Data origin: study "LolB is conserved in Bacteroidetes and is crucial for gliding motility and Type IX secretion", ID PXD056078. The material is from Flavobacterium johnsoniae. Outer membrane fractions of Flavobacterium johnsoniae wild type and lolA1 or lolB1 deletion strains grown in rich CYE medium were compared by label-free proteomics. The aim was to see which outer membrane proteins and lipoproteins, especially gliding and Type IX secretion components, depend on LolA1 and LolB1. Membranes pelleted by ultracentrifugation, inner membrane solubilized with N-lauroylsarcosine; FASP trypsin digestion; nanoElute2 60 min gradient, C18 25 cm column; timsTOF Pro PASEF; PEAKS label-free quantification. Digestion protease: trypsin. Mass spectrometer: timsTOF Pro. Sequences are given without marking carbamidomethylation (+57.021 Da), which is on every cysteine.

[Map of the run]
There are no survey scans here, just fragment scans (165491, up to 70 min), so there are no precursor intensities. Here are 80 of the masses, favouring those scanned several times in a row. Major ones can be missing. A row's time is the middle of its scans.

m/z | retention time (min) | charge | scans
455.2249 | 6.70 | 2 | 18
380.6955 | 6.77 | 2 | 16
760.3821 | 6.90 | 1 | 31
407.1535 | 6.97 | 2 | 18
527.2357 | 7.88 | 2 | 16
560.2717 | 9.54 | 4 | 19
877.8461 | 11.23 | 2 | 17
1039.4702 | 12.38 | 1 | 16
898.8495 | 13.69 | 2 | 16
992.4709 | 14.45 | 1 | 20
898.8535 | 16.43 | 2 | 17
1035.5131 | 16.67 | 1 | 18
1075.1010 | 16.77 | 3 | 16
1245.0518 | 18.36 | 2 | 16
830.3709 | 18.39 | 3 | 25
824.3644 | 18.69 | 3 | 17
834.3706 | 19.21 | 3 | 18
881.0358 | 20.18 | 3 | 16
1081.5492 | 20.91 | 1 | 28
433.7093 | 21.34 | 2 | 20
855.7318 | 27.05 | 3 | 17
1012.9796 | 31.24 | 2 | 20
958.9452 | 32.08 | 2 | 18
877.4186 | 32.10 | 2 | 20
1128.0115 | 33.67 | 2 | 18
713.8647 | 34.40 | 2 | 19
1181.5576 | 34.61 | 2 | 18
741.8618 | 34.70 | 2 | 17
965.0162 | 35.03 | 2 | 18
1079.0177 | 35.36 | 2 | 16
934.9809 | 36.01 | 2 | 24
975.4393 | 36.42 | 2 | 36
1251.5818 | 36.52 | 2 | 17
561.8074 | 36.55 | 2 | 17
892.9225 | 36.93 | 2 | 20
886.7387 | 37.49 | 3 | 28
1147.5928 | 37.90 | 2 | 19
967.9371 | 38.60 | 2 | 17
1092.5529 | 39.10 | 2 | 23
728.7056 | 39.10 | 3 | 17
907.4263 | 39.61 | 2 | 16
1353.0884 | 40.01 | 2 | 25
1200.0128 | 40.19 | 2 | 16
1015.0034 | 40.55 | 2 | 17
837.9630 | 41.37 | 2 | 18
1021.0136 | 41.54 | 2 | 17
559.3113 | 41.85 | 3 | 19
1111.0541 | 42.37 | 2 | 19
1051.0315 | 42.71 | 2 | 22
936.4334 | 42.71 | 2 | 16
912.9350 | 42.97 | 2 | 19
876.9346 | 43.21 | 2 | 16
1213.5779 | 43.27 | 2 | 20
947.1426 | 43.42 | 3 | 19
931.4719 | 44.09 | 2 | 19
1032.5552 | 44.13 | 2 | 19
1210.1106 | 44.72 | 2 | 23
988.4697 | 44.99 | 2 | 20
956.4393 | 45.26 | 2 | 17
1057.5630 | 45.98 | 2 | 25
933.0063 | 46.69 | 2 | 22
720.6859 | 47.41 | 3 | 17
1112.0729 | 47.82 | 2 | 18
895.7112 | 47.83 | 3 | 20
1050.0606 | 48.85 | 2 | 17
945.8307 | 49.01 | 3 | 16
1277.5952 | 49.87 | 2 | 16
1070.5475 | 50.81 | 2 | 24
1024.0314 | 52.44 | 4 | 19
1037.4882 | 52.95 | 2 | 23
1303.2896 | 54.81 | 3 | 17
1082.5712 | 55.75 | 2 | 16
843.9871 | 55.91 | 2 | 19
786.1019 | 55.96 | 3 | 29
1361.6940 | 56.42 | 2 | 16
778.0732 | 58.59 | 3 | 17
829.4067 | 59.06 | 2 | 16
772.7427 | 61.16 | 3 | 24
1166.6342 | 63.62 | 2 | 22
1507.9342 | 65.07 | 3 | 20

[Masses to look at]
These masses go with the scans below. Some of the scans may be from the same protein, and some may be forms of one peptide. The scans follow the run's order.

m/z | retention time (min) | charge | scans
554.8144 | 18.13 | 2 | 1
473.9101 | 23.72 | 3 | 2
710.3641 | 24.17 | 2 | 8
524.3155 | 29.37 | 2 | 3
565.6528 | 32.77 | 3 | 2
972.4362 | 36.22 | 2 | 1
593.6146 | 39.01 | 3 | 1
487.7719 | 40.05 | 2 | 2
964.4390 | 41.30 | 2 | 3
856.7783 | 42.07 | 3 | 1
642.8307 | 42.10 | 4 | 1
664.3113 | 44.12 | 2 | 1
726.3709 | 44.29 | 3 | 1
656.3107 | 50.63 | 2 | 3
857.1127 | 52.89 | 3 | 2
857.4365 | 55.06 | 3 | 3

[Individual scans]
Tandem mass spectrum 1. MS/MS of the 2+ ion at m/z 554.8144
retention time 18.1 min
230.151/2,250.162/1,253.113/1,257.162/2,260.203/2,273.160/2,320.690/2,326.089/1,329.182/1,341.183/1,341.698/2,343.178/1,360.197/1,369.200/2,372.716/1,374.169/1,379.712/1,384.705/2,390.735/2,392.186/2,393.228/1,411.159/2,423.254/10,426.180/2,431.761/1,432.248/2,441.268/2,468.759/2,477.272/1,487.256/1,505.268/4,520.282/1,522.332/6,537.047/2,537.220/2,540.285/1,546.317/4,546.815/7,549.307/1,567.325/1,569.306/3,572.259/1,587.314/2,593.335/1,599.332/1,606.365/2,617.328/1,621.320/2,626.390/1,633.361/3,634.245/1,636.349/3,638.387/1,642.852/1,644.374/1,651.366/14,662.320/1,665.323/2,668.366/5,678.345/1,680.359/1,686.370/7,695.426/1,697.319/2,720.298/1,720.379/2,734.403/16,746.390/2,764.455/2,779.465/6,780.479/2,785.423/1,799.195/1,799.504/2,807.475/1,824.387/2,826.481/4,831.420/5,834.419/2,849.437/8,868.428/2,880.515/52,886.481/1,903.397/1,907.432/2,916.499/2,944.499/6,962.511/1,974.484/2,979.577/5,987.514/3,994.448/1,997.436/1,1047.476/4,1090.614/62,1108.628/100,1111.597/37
Assignment: EVTKEVYLK
P(correct): 99%
Annotation:
precursor+ 1108.628
y7+ 880.515
y5+ 651.366
y3+ 423.254
b7+ 849.437
b6+ 686.370
y6+ 779.465
b8-H2O+ 944.499
y4+ 522.332
b6-H2O+ 668.366
b7-H2O+ 831.420
y8+ 979.577
int EVYL 505.268
y5-H2O+ 633.361
y7-NH3++ 432.248
b5+ 587.314
b8+ 962.511
y7-H2O++ 431.761

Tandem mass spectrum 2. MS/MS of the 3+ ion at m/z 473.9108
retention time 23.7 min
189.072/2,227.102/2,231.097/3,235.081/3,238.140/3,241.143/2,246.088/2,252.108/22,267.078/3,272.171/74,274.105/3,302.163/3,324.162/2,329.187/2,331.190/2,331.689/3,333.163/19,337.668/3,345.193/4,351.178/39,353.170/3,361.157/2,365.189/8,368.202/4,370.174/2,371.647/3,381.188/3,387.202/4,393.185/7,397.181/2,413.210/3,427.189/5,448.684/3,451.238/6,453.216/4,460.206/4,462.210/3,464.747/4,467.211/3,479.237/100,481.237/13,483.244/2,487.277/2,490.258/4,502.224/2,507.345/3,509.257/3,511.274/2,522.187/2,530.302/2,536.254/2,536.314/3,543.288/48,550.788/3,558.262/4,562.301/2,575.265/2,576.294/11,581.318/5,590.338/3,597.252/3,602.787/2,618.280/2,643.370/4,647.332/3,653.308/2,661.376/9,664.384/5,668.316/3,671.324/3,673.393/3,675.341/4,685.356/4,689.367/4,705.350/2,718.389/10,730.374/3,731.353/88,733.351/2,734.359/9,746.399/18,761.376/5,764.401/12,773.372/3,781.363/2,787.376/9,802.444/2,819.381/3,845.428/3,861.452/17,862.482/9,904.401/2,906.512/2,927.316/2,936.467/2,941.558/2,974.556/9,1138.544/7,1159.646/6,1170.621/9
Assignment: NHVQPIGMGVDPR
P(correct): 99%
Annotation:
b4+ 479.237
y7+ 731.353
y2+ 272.171
y5+ 543.288
b3+ 351.178
b2+ 252.108
b3-H2O+ 333.163
b7+ 746.399
b5+ 576.294
a6+ 661.376
b7-NH3++ 365.189
b6++ 345.193
b6+ 689.367
y3+ 387.202
b2-NH3+ 235.081
y6++ 337.668
b4-NH3+ 462.210
y3-NH3+ 370.174

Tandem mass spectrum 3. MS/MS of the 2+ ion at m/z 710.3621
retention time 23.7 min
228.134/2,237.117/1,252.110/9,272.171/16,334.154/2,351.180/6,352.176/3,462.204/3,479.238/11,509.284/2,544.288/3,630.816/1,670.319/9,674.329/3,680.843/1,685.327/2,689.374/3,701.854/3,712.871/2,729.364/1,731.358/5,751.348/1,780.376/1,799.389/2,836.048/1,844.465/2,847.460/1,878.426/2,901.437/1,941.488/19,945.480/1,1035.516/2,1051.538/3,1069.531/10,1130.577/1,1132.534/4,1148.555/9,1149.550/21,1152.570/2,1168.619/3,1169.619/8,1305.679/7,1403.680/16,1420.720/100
The same neutral mass as scan 2, at another charge and at about the same time. Recurring here: scan 2's b2+, b3+, b4+, b6+, y2+ and y7+.
Assignment: NHVQPIGMGVDPR
P(correct): 99%
Annotation:
y9+ 941.488
y2+ 272.171
b4+ 479.238
b11+ 1148.555
b2+ 252.110
y12+ 1305.679
b3+ 351.180
y7+ 731.358
b4-NH3+ 462.204
b6+ 689.374
y6+ 674.329
y10-H2O+ 1051.538
y11+ 1168.619
precursor-NH3++ 701.854
b3-NH3+ 334.154
b7-NH3+ 729.364

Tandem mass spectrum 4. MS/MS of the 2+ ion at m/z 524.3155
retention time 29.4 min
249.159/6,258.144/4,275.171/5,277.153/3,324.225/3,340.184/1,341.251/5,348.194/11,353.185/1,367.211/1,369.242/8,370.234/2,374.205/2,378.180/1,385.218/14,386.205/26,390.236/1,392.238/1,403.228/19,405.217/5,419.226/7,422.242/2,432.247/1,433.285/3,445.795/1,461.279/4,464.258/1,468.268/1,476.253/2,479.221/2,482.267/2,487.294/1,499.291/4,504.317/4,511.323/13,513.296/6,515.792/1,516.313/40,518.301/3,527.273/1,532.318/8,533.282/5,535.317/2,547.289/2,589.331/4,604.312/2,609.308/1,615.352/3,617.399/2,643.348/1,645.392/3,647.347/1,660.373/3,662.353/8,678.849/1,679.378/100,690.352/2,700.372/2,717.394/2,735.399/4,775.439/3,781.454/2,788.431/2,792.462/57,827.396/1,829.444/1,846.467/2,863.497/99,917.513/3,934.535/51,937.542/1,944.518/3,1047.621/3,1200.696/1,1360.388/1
Assignment: LAALYIQQK
P(correct): 99%
Annotation:
y5+ 679.378
y7+ 863.497
y6+ 792.462
y8+ 934.535
y4+ 516.313
y3-NH3+ 386.205
y3+ 403.228
y3-H2O+ 385.218
int ALY 348.194
b5+ 532.318
y5-NH3+ 662.353
int AALY 419.226
int LY-CO 249.159
y2+ 275.171
y2-NH3+ 258.144
y4-NH3+ 499.291
a5+ 504.317
b6+ 645.392
int LY 277.153
precursor+ 1047.621
y6-NH3+ 775.439
y8-NH3+ 917.513
y7-NH3+ 846.467
a6+ 617.399
int LYI 390.236
precursor-NH3++ 515.792
y7++ 432.247

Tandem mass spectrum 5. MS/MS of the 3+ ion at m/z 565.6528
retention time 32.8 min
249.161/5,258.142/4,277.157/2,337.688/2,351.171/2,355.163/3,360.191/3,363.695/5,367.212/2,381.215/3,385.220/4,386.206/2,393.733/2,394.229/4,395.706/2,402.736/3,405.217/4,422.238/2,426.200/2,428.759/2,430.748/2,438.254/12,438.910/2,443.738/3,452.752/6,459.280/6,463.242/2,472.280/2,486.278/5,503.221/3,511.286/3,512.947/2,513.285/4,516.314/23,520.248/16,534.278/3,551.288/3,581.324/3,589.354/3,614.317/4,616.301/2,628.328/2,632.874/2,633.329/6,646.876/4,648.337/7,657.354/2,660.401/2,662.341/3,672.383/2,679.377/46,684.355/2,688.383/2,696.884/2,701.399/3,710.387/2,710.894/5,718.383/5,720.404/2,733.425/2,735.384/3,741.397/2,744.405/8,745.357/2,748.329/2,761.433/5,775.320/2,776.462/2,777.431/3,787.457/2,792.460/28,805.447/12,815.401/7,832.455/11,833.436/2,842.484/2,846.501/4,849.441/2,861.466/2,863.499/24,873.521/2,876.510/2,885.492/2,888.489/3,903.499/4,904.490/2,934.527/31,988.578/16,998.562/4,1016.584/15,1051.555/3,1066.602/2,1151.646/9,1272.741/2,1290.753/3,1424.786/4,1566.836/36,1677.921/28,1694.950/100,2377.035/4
Relative to scan 4, this peptide measures about 647.32 Da heavier. Shared peaks include scan 4's y4+, y5+, y6+, y7+ and y8+.
Assignment: KFEDKLAALYIQQK
P(correct): 99%
Annotation:
precursor+ 1694.950
y5+ 679.377
y13+ 1566.836
y8+ 934.527
y6+ 792.460
y7+ 863.499
y4+ 516.314
b4+ 520.248
a9+ 988.578
b9+ 1016.584
b7+ 832.455
b6-NH3+ 744.405
b5+ 648.337
b12++ 710.894
int LY-CO 249.161
b6+ 761.433
y3-H2O+ 385.220
b8+ 903.499
b3+ 405.217
b9-H2O+ 998.562
y2-NH3+ 258.142
b11++ 646.876
b6++ 381.215
y11+ 1290.753
y5-NH3+ 662.341
b8-NH3++ 443.738
y12-H2O++ 701.399
b10-H2O++ 581.324
b4-NH3+ 503.221
y11-H2O+ 1272.741
y12++ 710.387
int LY 277.157
b8-H2O+ 885.492
a6+ 733.425
y3-NH3+ 386.206

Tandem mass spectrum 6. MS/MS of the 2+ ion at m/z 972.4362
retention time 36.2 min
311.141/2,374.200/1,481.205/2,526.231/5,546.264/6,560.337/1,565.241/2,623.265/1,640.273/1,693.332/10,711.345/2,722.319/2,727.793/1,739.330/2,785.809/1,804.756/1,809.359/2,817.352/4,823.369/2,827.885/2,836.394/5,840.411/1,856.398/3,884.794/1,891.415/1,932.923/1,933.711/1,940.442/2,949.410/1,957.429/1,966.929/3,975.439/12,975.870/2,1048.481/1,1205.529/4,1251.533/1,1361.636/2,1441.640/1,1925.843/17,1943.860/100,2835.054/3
Assignment: YFNTGGVTM(+15.99)TYFGDGAAR
P(correct): 99%
Annotation:
precursor+ 1943.860
y7+ 693.332
y6+ 546.264
b4+ 526.231
y11+ 1205.529
y8+ 856.398
b8-NH3+ 823.369
b2+ 311.141
b7-NH3+ 722.319
b7+ 739.330
y13+ 1361.636
a7+ 711.345
b5-H2O+ 565.241
b11+ 1251.533
y9+ 957.429
b6+ 640.273

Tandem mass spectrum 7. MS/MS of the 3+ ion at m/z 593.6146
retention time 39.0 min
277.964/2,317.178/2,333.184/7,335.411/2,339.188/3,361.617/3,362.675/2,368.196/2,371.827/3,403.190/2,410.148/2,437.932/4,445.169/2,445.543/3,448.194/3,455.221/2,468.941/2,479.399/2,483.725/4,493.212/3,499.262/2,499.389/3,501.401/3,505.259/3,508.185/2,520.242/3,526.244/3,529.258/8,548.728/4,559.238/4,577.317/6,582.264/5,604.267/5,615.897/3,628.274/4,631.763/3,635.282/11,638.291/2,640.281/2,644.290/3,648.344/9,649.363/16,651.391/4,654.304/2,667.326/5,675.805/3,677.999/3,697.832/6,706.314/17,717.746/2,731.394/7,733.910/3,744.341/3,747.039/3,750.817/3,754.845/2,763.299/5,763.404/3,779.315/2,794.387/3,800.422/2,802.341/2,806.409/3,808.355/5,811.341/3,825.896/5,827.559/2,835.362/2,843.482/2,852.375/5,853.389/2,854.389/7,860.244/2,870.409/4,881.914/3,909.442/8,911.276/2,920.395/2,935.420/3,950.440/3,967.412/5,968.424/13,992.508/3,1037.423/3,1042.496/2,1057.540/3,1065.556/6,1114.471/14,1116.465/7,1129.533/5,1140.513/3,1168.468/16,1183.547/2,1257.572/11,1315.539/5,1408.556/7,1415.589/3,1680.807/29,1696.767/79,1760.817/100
Assignment: QGSLHEAFNM(+15.99)AMLWK
P(correct): 90%
Annotation:
b7-NH3+ 706.314
b10-NH3+ 1114.471
b6-NH3+ 635.282
y5+ 648.344
y7+ 909.442
y6-CH4SO+ 731.394
y4+ 577.317
b14-NH3++ 808.355
y14++ 825.896
b9-NH3+ 967.412
b12-H2O+ 1315.539
b9-H2O++ 483.725
b8+ 870.409
y8-CH4SO+ 992.508
y8-NH3++ 520.242
b5-H2O+ 505.259
b8-NH3+ 853.389
y7++ 455.221
b4-H2O+ 368.196

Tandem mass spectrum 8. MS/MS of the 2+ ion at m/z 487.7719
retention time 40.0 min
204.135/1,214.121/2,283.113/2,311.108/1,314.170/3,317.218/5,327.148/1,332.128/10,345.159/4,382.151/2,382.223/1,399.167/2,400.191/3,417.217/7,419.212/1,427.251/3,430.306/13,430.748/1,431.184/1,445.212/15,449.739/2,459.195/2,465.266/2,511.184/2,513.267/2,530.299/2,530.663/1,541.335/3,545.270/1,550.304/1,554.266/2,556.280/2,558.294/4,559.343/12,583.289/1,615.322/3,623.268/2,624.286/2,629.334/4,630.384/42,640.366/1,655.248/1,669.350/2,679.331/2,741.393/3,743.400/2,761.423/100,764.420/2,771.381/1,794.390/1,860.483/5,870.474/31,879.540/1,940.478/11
Assignment: NVMAELLGK
P(correct): 99%
Annotation:
y7+ 761.423
y6+ 630.384
int MAEL 445.212
y4+ 430.306
y5+ 559.343
int MAE 332.128
y3+ 317.218
y8+ 860.483
b3+ 345.159
int AEL 314.170
y5-H2O+ 541.335
y7-H2O+ 743.400
b2+ 214.121
b4-NH3+ 399.167
y2+ 204.135
y8++ 430.748
b3-H2O+ 327.148

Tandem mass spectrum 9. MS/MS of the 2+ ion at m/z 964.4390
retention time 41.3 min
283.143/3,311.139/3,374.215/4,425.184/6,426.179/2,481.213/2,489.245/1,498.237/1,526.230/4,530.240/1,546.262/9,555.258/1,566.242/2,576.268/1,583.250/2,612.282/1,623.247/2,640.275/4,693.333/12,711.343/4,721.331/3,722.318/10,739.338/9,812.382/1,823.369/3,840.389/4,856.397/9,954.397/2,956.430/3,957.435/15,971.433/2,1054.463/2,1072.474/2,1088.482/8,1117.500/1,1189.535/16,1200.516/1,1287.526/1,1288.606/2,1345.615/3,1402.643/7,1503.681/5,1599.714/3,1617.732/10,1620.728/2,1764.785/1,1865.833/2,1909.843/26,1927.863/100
Relative to scan 6, the neutral mass is about 15.99 Da lighter. Shared peaks include that scan's b2+, b4+, b6+, b7+, y6+, y7+, y8+ and y9+. Shifted by that mass: that scan's y11+ to 1189.535, y13+ to 1345.615.
Assignment: YFNTGGVTMTYFGDGAAR
P(correct): 99%
Annotation:
precursor+ 1927.863
y11+ 1189.535
y9+ 957.435
y7+ 693.333
b7-NH3+ 722.318
y16+ 1617.732
y6+ 546.262
y8+ 856.397
b7+ 739.338
y10+ 1088.482
y14+ 1402.643
b3+ 425.184
y15+ 1503.681
y4+ 374.215
b8+ 840.389
a7+ 711.343
b4+ 526.230
b6+ 640.275
a2+ 283.143
b8-NH3+ 823.369
y13+ 1345.615
b2+ 311.139
b7-H2O+ 721.331
y16-H2O+ 1599.714
b5+ 583.250
b9+ 971.433
b6-NH3+ 623.247
b10+ 1072.474
y12+ 1288.606
b9-NH3+ 954.397
b10-H2O+ 1054.463
y17+ 1764.785
y5+ 489.245
a4+ 498.237
a6+ 612.282
a5+ 555.258

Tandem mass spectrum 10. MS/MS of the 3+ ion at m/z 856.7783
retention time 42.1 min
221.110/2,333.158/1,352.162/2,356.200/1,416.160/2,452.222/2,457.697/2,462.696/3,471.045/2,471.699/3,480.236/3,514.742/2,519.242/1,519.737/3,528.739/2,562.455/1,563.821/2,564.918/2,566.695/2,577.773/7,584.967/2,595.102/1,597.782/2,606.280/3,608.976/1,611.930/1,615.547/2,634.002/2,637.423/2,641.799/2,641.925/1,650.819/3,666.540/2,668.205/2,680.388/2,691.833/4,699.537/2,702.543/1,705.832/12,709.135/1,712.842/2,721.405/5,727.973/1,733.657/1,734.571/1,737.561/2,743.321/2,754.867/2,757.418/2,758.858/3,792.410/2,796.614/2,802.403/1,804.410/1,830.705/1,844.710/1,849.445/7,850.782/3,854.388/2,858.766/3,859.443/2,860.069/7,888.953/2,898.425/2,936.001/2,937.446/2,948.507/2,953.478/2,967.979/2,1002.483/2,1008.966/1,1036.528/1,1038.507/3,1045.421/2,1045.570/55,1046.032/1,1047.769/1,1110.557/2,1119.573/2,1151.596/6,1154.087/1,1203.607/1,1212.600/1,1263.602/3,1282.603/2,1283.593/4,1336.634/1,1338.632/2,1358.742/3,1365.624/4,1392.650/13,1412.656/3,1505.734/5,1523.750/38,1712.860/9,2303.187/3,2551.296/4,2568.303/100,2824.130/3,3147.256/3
Assignment: EHGFYGGHGIVGAQIPVGAGIAFADK
P(correct): 99%
Annotation:
precursor+ 2568.303
y11+ 1045.570
b15+ 1523.750
b14-H2O+ 1392.650
b14++ 705.832
b11++ 577.773
y9+ 849.445
y24++ 1151.596
b15-H2O+ 1505.734
b12++ 606.280
precursor-H2O+++ 850.782
y4+ 480.236
b9-H2O++ 462.696
b9++ 471.699
b13+ 1282.603
y8+ 792.410
y10+ 948.507
b13++ 641.799
y16++ 757.418
b18++ 888.953
b22-NH3++ 1036.528
b24++ 1154.087
b10-H2O++ 519.242

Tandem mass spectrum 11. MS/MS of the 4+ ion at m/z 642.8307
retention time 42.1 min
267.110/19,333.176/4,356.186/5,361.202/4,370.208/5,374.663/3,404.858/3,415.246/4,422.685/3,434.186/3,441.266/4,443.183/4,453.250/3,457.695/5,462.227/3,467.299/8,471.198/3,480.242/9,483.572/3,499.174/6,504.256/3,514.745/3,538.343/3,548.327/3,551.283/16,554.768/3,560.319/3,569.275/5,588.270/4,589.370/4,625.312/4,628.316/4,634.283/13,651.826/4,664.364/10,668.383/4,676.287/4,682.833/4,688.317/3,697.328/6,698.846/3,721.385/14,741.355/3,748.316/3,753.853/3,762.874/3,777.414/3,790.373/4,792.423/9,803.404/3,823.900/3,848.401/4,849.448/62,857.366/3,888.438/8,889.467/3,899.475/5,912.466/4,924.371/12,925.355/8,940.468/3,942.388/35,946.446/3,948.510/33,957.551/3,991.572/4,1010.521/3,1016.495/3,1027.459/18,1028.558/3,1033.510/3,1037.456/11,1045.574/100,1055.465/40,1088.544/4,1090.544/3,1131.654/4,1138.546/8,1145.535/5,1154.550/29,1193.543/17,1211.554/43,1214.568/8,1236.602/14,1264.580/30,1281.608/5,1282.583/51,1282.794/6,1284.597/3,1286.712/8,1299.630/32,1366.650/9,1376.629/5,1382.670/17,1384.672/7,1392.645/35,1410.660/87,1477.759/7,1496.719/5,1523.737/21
Same neutral mass as scan 10, in a different charge state and at about the same time. Recurring here: scan 10's b13+, b15+, y4+, y8+, y9+, y10+ and y11+.
Assignment: EHGFYGGHGIVGAQIPVGAGIAFADK
P(correct): 99%
Annotation:
y11+ 1045.574
b14+ 1410.660
y9+ 849.448
b13+ 1282.583
b12+ 1211.554
b10+ 1055.465
b14-H2O+ 1392.645
b9+ 942.388
y10+ 948.510
b13-H2O+ 1264.580
b11+ 1154.550
b15+ 1523.737
b2+ 267.110
b12-H2O+ 1193.543
y5+ 551.283
y7+ 721.385
b9-H2O+ 924.371
b10-H2O+ 1037.456
y6+ 664.364
y4+ 480.242
y8+ 792.423
y13+ 1286.712
b14-NH3++ 697.328
int GAQI 370.208
b8++ 443.183
y3+ 333.176
y7++ 361.202
b15-NH3++ 753.853
b7++ 374.663
b7+ 748.316
b8-H2O++ 434.186
b4+ 471.198
y4-H2O+ 462.227
y11-NH3+ 1028.558

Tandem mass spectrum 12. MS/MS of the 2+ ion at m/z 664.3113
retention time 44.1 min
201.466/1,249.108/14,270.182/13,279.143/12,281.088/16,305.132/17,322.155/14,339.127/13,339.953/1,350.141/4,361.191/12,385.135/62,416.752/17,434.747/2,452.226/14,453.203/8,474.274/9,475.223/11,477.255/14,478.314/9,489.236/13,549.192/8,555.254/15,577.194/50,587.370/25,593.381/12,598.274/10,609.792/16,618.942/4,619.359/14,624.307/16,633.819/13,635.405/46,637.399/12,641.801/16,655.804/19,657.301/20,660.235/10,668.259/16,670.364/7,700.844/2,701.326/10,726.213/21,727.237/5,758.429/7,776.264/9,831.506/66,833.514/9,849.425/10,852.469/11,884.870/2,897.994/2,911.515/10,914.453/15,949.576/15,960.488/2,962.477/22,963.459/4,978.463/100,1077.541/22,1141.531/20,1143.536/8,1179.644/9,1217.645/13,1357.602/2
Assignment: WYEDM(+15.99)LLWR
P(correct): 99%
Annotation:
y7+ 978.463
y4+ 587.370
y8+ 1141.531
precursor-NH3++ 655.804
a2+ 322.155
y6+ 849.425
y3+ 474.274

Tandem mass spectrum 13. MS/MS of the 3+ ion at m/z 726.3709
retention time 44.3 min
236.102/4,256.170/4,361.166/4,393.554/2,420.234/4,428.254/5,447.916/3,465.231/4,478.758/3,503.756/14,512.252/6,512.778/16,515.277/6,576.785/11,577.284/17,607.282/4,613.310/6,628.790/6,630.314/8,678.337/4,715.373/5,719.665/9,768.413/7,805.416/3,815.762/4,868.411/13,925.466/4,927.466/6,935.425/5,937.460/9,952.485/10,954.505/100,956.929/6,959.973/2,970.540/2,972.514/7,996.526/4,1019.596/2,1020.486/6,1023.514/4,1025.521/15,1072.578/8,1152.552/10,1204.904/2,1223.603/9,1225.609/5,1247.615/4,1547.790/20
Assignment: KADLETFFAEAPNLNPNASK
P(correct): 90%
Annotation:
y9+ 954.505
b14+ 1547.790
y10+ 1025.521
b9-NH3++ 503.756
b10++ 576.785
b10+ 1152.552
b8+ 952.485
y9-NH3+ 937.460
b11+ 1223.603
y6+ 630.314
b9++ 512.252
y12++ 613.310
y12+ 1225.609
b4+ 428.254
b9+ 1023.514
y13-NH3++ 678.337
b7+ 805.416

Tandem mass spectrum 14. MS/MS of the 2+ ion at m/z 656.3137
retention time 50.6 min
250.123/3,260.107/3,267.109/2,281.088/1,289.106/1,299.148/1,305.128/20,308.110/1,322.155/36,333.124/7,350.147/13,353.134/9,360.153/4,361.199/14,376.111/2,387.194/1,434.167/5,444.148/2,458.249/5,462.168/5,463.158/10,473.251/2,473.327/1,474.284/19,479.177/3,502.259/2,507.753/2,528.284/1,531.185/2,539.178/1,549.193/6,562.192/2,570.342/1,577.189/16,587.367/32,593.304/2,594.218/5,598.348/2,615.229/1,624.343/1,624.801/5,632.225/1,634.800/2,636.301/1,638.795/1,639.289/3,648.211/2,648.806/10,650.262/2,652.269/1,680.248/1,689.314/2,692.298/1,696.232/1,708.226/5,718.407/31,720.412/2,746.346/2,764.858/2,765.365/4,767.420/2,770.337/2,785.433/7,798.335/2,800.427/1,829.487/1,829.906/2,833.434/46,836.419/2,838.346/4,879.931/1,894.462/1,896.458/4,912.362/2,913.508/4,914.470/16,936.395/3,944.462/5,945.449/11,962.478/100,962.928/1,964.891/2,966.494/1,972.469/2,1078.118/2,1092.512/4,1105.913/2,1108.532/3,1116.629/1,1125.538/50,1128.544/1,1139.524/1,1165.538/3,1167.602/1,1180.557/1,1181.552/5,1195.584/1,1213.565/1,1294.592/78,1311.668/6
Compared with scan 12, the neutral mass is about 16.00 Da lighter. The peaks in common include that scan's y3+ and y4+. Shifted by that mass: that scan's y6+ to 833.434, y7+ to 962.478, y8+ to 1125.538.
Assignment: WYEDMLLWR
P(correct): 99%
Annotation:
y7+ 962.478
y8+ 1125.538
y6+ 833.434
a2+ 322.155
y4+ 587.367
y5+ 718.407
y3+ 474.284
y2+ 361.199
b2+ 350.147
y7-NH3+ 945.449
b4+ 594.218
y7-H2O+ 944.462
b6+ 838.346
y4-NH3+ 570.342
int YEDM 539.178

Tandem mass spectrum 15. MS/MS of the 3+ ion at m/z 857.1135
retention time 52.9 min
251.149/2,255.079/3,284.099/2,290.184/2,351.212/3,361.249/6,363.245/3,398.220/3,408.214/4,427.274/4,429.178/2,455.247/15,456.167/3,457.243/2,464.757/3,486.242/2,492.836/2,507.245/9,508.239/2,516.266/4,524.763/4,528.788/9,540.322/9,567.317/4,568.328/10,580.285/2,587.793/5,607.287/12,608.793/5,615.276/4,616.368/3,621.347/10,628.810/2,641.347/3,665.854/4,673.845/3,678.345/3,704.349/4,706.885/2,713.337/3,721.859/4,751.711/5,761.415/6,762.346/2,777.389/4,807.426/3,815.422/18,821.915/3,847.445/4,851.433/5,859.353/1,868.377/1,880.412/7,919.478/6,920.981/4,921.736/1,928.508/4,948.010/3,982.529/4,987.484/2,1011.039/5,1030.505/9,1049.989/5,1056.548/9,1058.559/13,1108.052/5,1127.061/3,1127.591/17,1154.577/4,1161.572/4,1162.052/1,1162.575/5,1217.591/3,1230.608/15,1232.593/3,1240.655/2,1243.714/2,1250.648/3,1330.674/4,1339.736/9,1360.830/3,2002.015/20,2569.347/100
Assignment: GFLHLYNGQEAVLAGALHAMDLTK
P(correct): 99%
Annotation:
precursor+ 2569.347
y19+ 2002.015
y7+ 815.422
y11+ 1127.591
b11+ 1230.608
b4+ 455.247
b11-NH3++ 607.287
b5+ 568.328
b9+ 1030.505
b9-NH3++ 507.245
y10++ 528.788
y10+ 1056.548
y13+ 1339.736
y3+ 361.249
y15-H2O++ 761.415
precursor-NH3+++ 851.433
b15-NH3++ 777.389
b22++ 1161.572
y9-NH3+ 982.529
y7++ 408.214
y8+ 928.508
y6+ 678.345
int FLH 398.220
y8++ 464.757
b10++ 580.285
y12+ 1240.655
int NGQE 429.178
a3+ 290.184

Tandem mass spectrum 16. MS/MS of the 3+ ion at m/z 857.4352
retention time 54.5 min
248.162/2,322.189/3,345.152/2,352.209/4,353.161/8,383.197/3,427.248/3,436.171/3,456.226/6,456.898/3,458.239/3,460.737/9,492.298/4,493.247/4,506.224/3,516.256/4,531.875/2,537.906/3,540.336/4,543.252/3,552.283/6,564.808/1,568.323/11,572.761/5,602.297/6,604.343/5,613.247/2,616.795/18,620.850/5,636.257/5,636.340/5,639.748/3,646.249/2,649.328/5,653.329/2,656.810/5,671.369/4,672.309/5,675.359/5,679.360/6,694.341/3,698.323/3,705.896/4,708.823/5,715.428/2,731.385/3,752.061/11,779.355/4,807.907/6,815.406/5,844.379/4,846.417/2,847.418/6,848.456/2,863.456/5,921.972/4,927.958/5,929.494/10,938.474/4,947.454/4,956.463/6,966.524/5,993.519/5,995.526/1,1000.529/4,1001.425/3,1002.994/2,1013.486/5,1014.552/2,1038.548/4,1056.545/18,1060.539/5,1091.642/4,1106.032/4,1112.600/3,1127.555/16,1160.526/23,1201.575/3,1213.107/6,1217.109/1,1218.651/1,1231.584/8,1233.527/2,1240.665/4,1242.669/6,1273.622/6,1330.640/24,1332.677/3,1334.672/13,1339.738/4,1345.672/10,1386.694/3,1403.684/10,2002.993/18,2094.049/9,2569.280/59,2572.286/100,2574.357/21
Relative to scan 15, the neutral mass is about 0.97 Da heavier. Recurring here: that scan's b5+, y7+, y10+, y12+ and y13+. Moved by the same mass: that scan's b11+ to 1231.584, y19+ to 2002.993.
Assignment: GFLHLYN(+0.98)GQEAVLAGALHAMDLTK
P(correct): 85%
Annotation:
b12+ 1330.640
b10+ 1160.526
y19+ 2002.993
y10+ 1056.545
b5+ 568.323
b11+ 1231.584
y7+ 815.406
b12-H2O++ 656.810
b9-H2O+ 1013.486
y12++ 620.850
y12+ 1240.665
b9++ 516.256
y10-H2O+ 1038.548
y14++ 705.896
b18-NH3++ 938.474
y13+ 1339.738
int ALH 322.189
b6+ 731.385
y2+ 248.162
b7+ 846.417

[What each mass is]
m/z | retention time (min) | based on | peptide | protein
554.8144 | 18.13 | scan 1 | EVTKEVYLK | pdhA
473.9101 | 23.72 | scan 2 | NHVQPIGMGVDPR | pdhA
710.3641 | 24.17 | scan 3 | NHVQPIGMGVDPR | pdhA
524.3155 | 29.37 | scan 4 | LAALYIQQK | pdhA
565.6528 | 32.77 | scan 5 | KFEDKLAALYIQQK | pdhA
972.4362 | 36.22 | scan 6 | YFNTGGVTM(+15.99)TYFGDGAAR | pdhA
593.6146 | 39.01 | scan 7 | QGSLHEAFNM(+15.99)AMLWK | pdhA
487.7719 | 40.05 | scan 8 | NVMAELLGK | pdhA
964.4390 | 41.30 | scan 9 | YFNTGGVTMTYFGDGAAR | pdhA
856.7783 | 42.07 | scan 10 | EHGFYGGHGIVGAQIPVGAGIAFADK | pdhA
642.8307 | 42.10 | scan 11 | EHGFYGGHGIVGAQIPVGAGIAFADK | pdhA
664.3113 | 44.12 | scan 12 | WYEDM(+15.99)LLWR | pdhA
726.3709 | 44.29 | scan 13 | KADLETFFAEAPNLNPNASK | DUF2200 domain-containing protein (A0A1M5SVJ3)
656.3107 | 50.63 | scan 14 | WYEDMLLWR | pdhA
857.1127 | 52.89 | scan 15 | GFLHLYNGQEAVLAGALHAMDLTK | pdhA
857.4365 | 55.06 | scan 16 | GFLHLYN(+0.98)GQEAVLAGALHAMDLTK | pdhA

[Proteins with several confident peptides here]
- Scans 1, 2, 3, 4, 5, 6, 7, 8, 9, 10, 11, 12, 14, 15 and 16: 10 peptides of Pyruvate dehydrogenase E1 component subunit alpha (pdhA, A0A1M5GET3). These scans cover residues 3-34, 37-60, 69-90 and 108-166 of its 332 residues.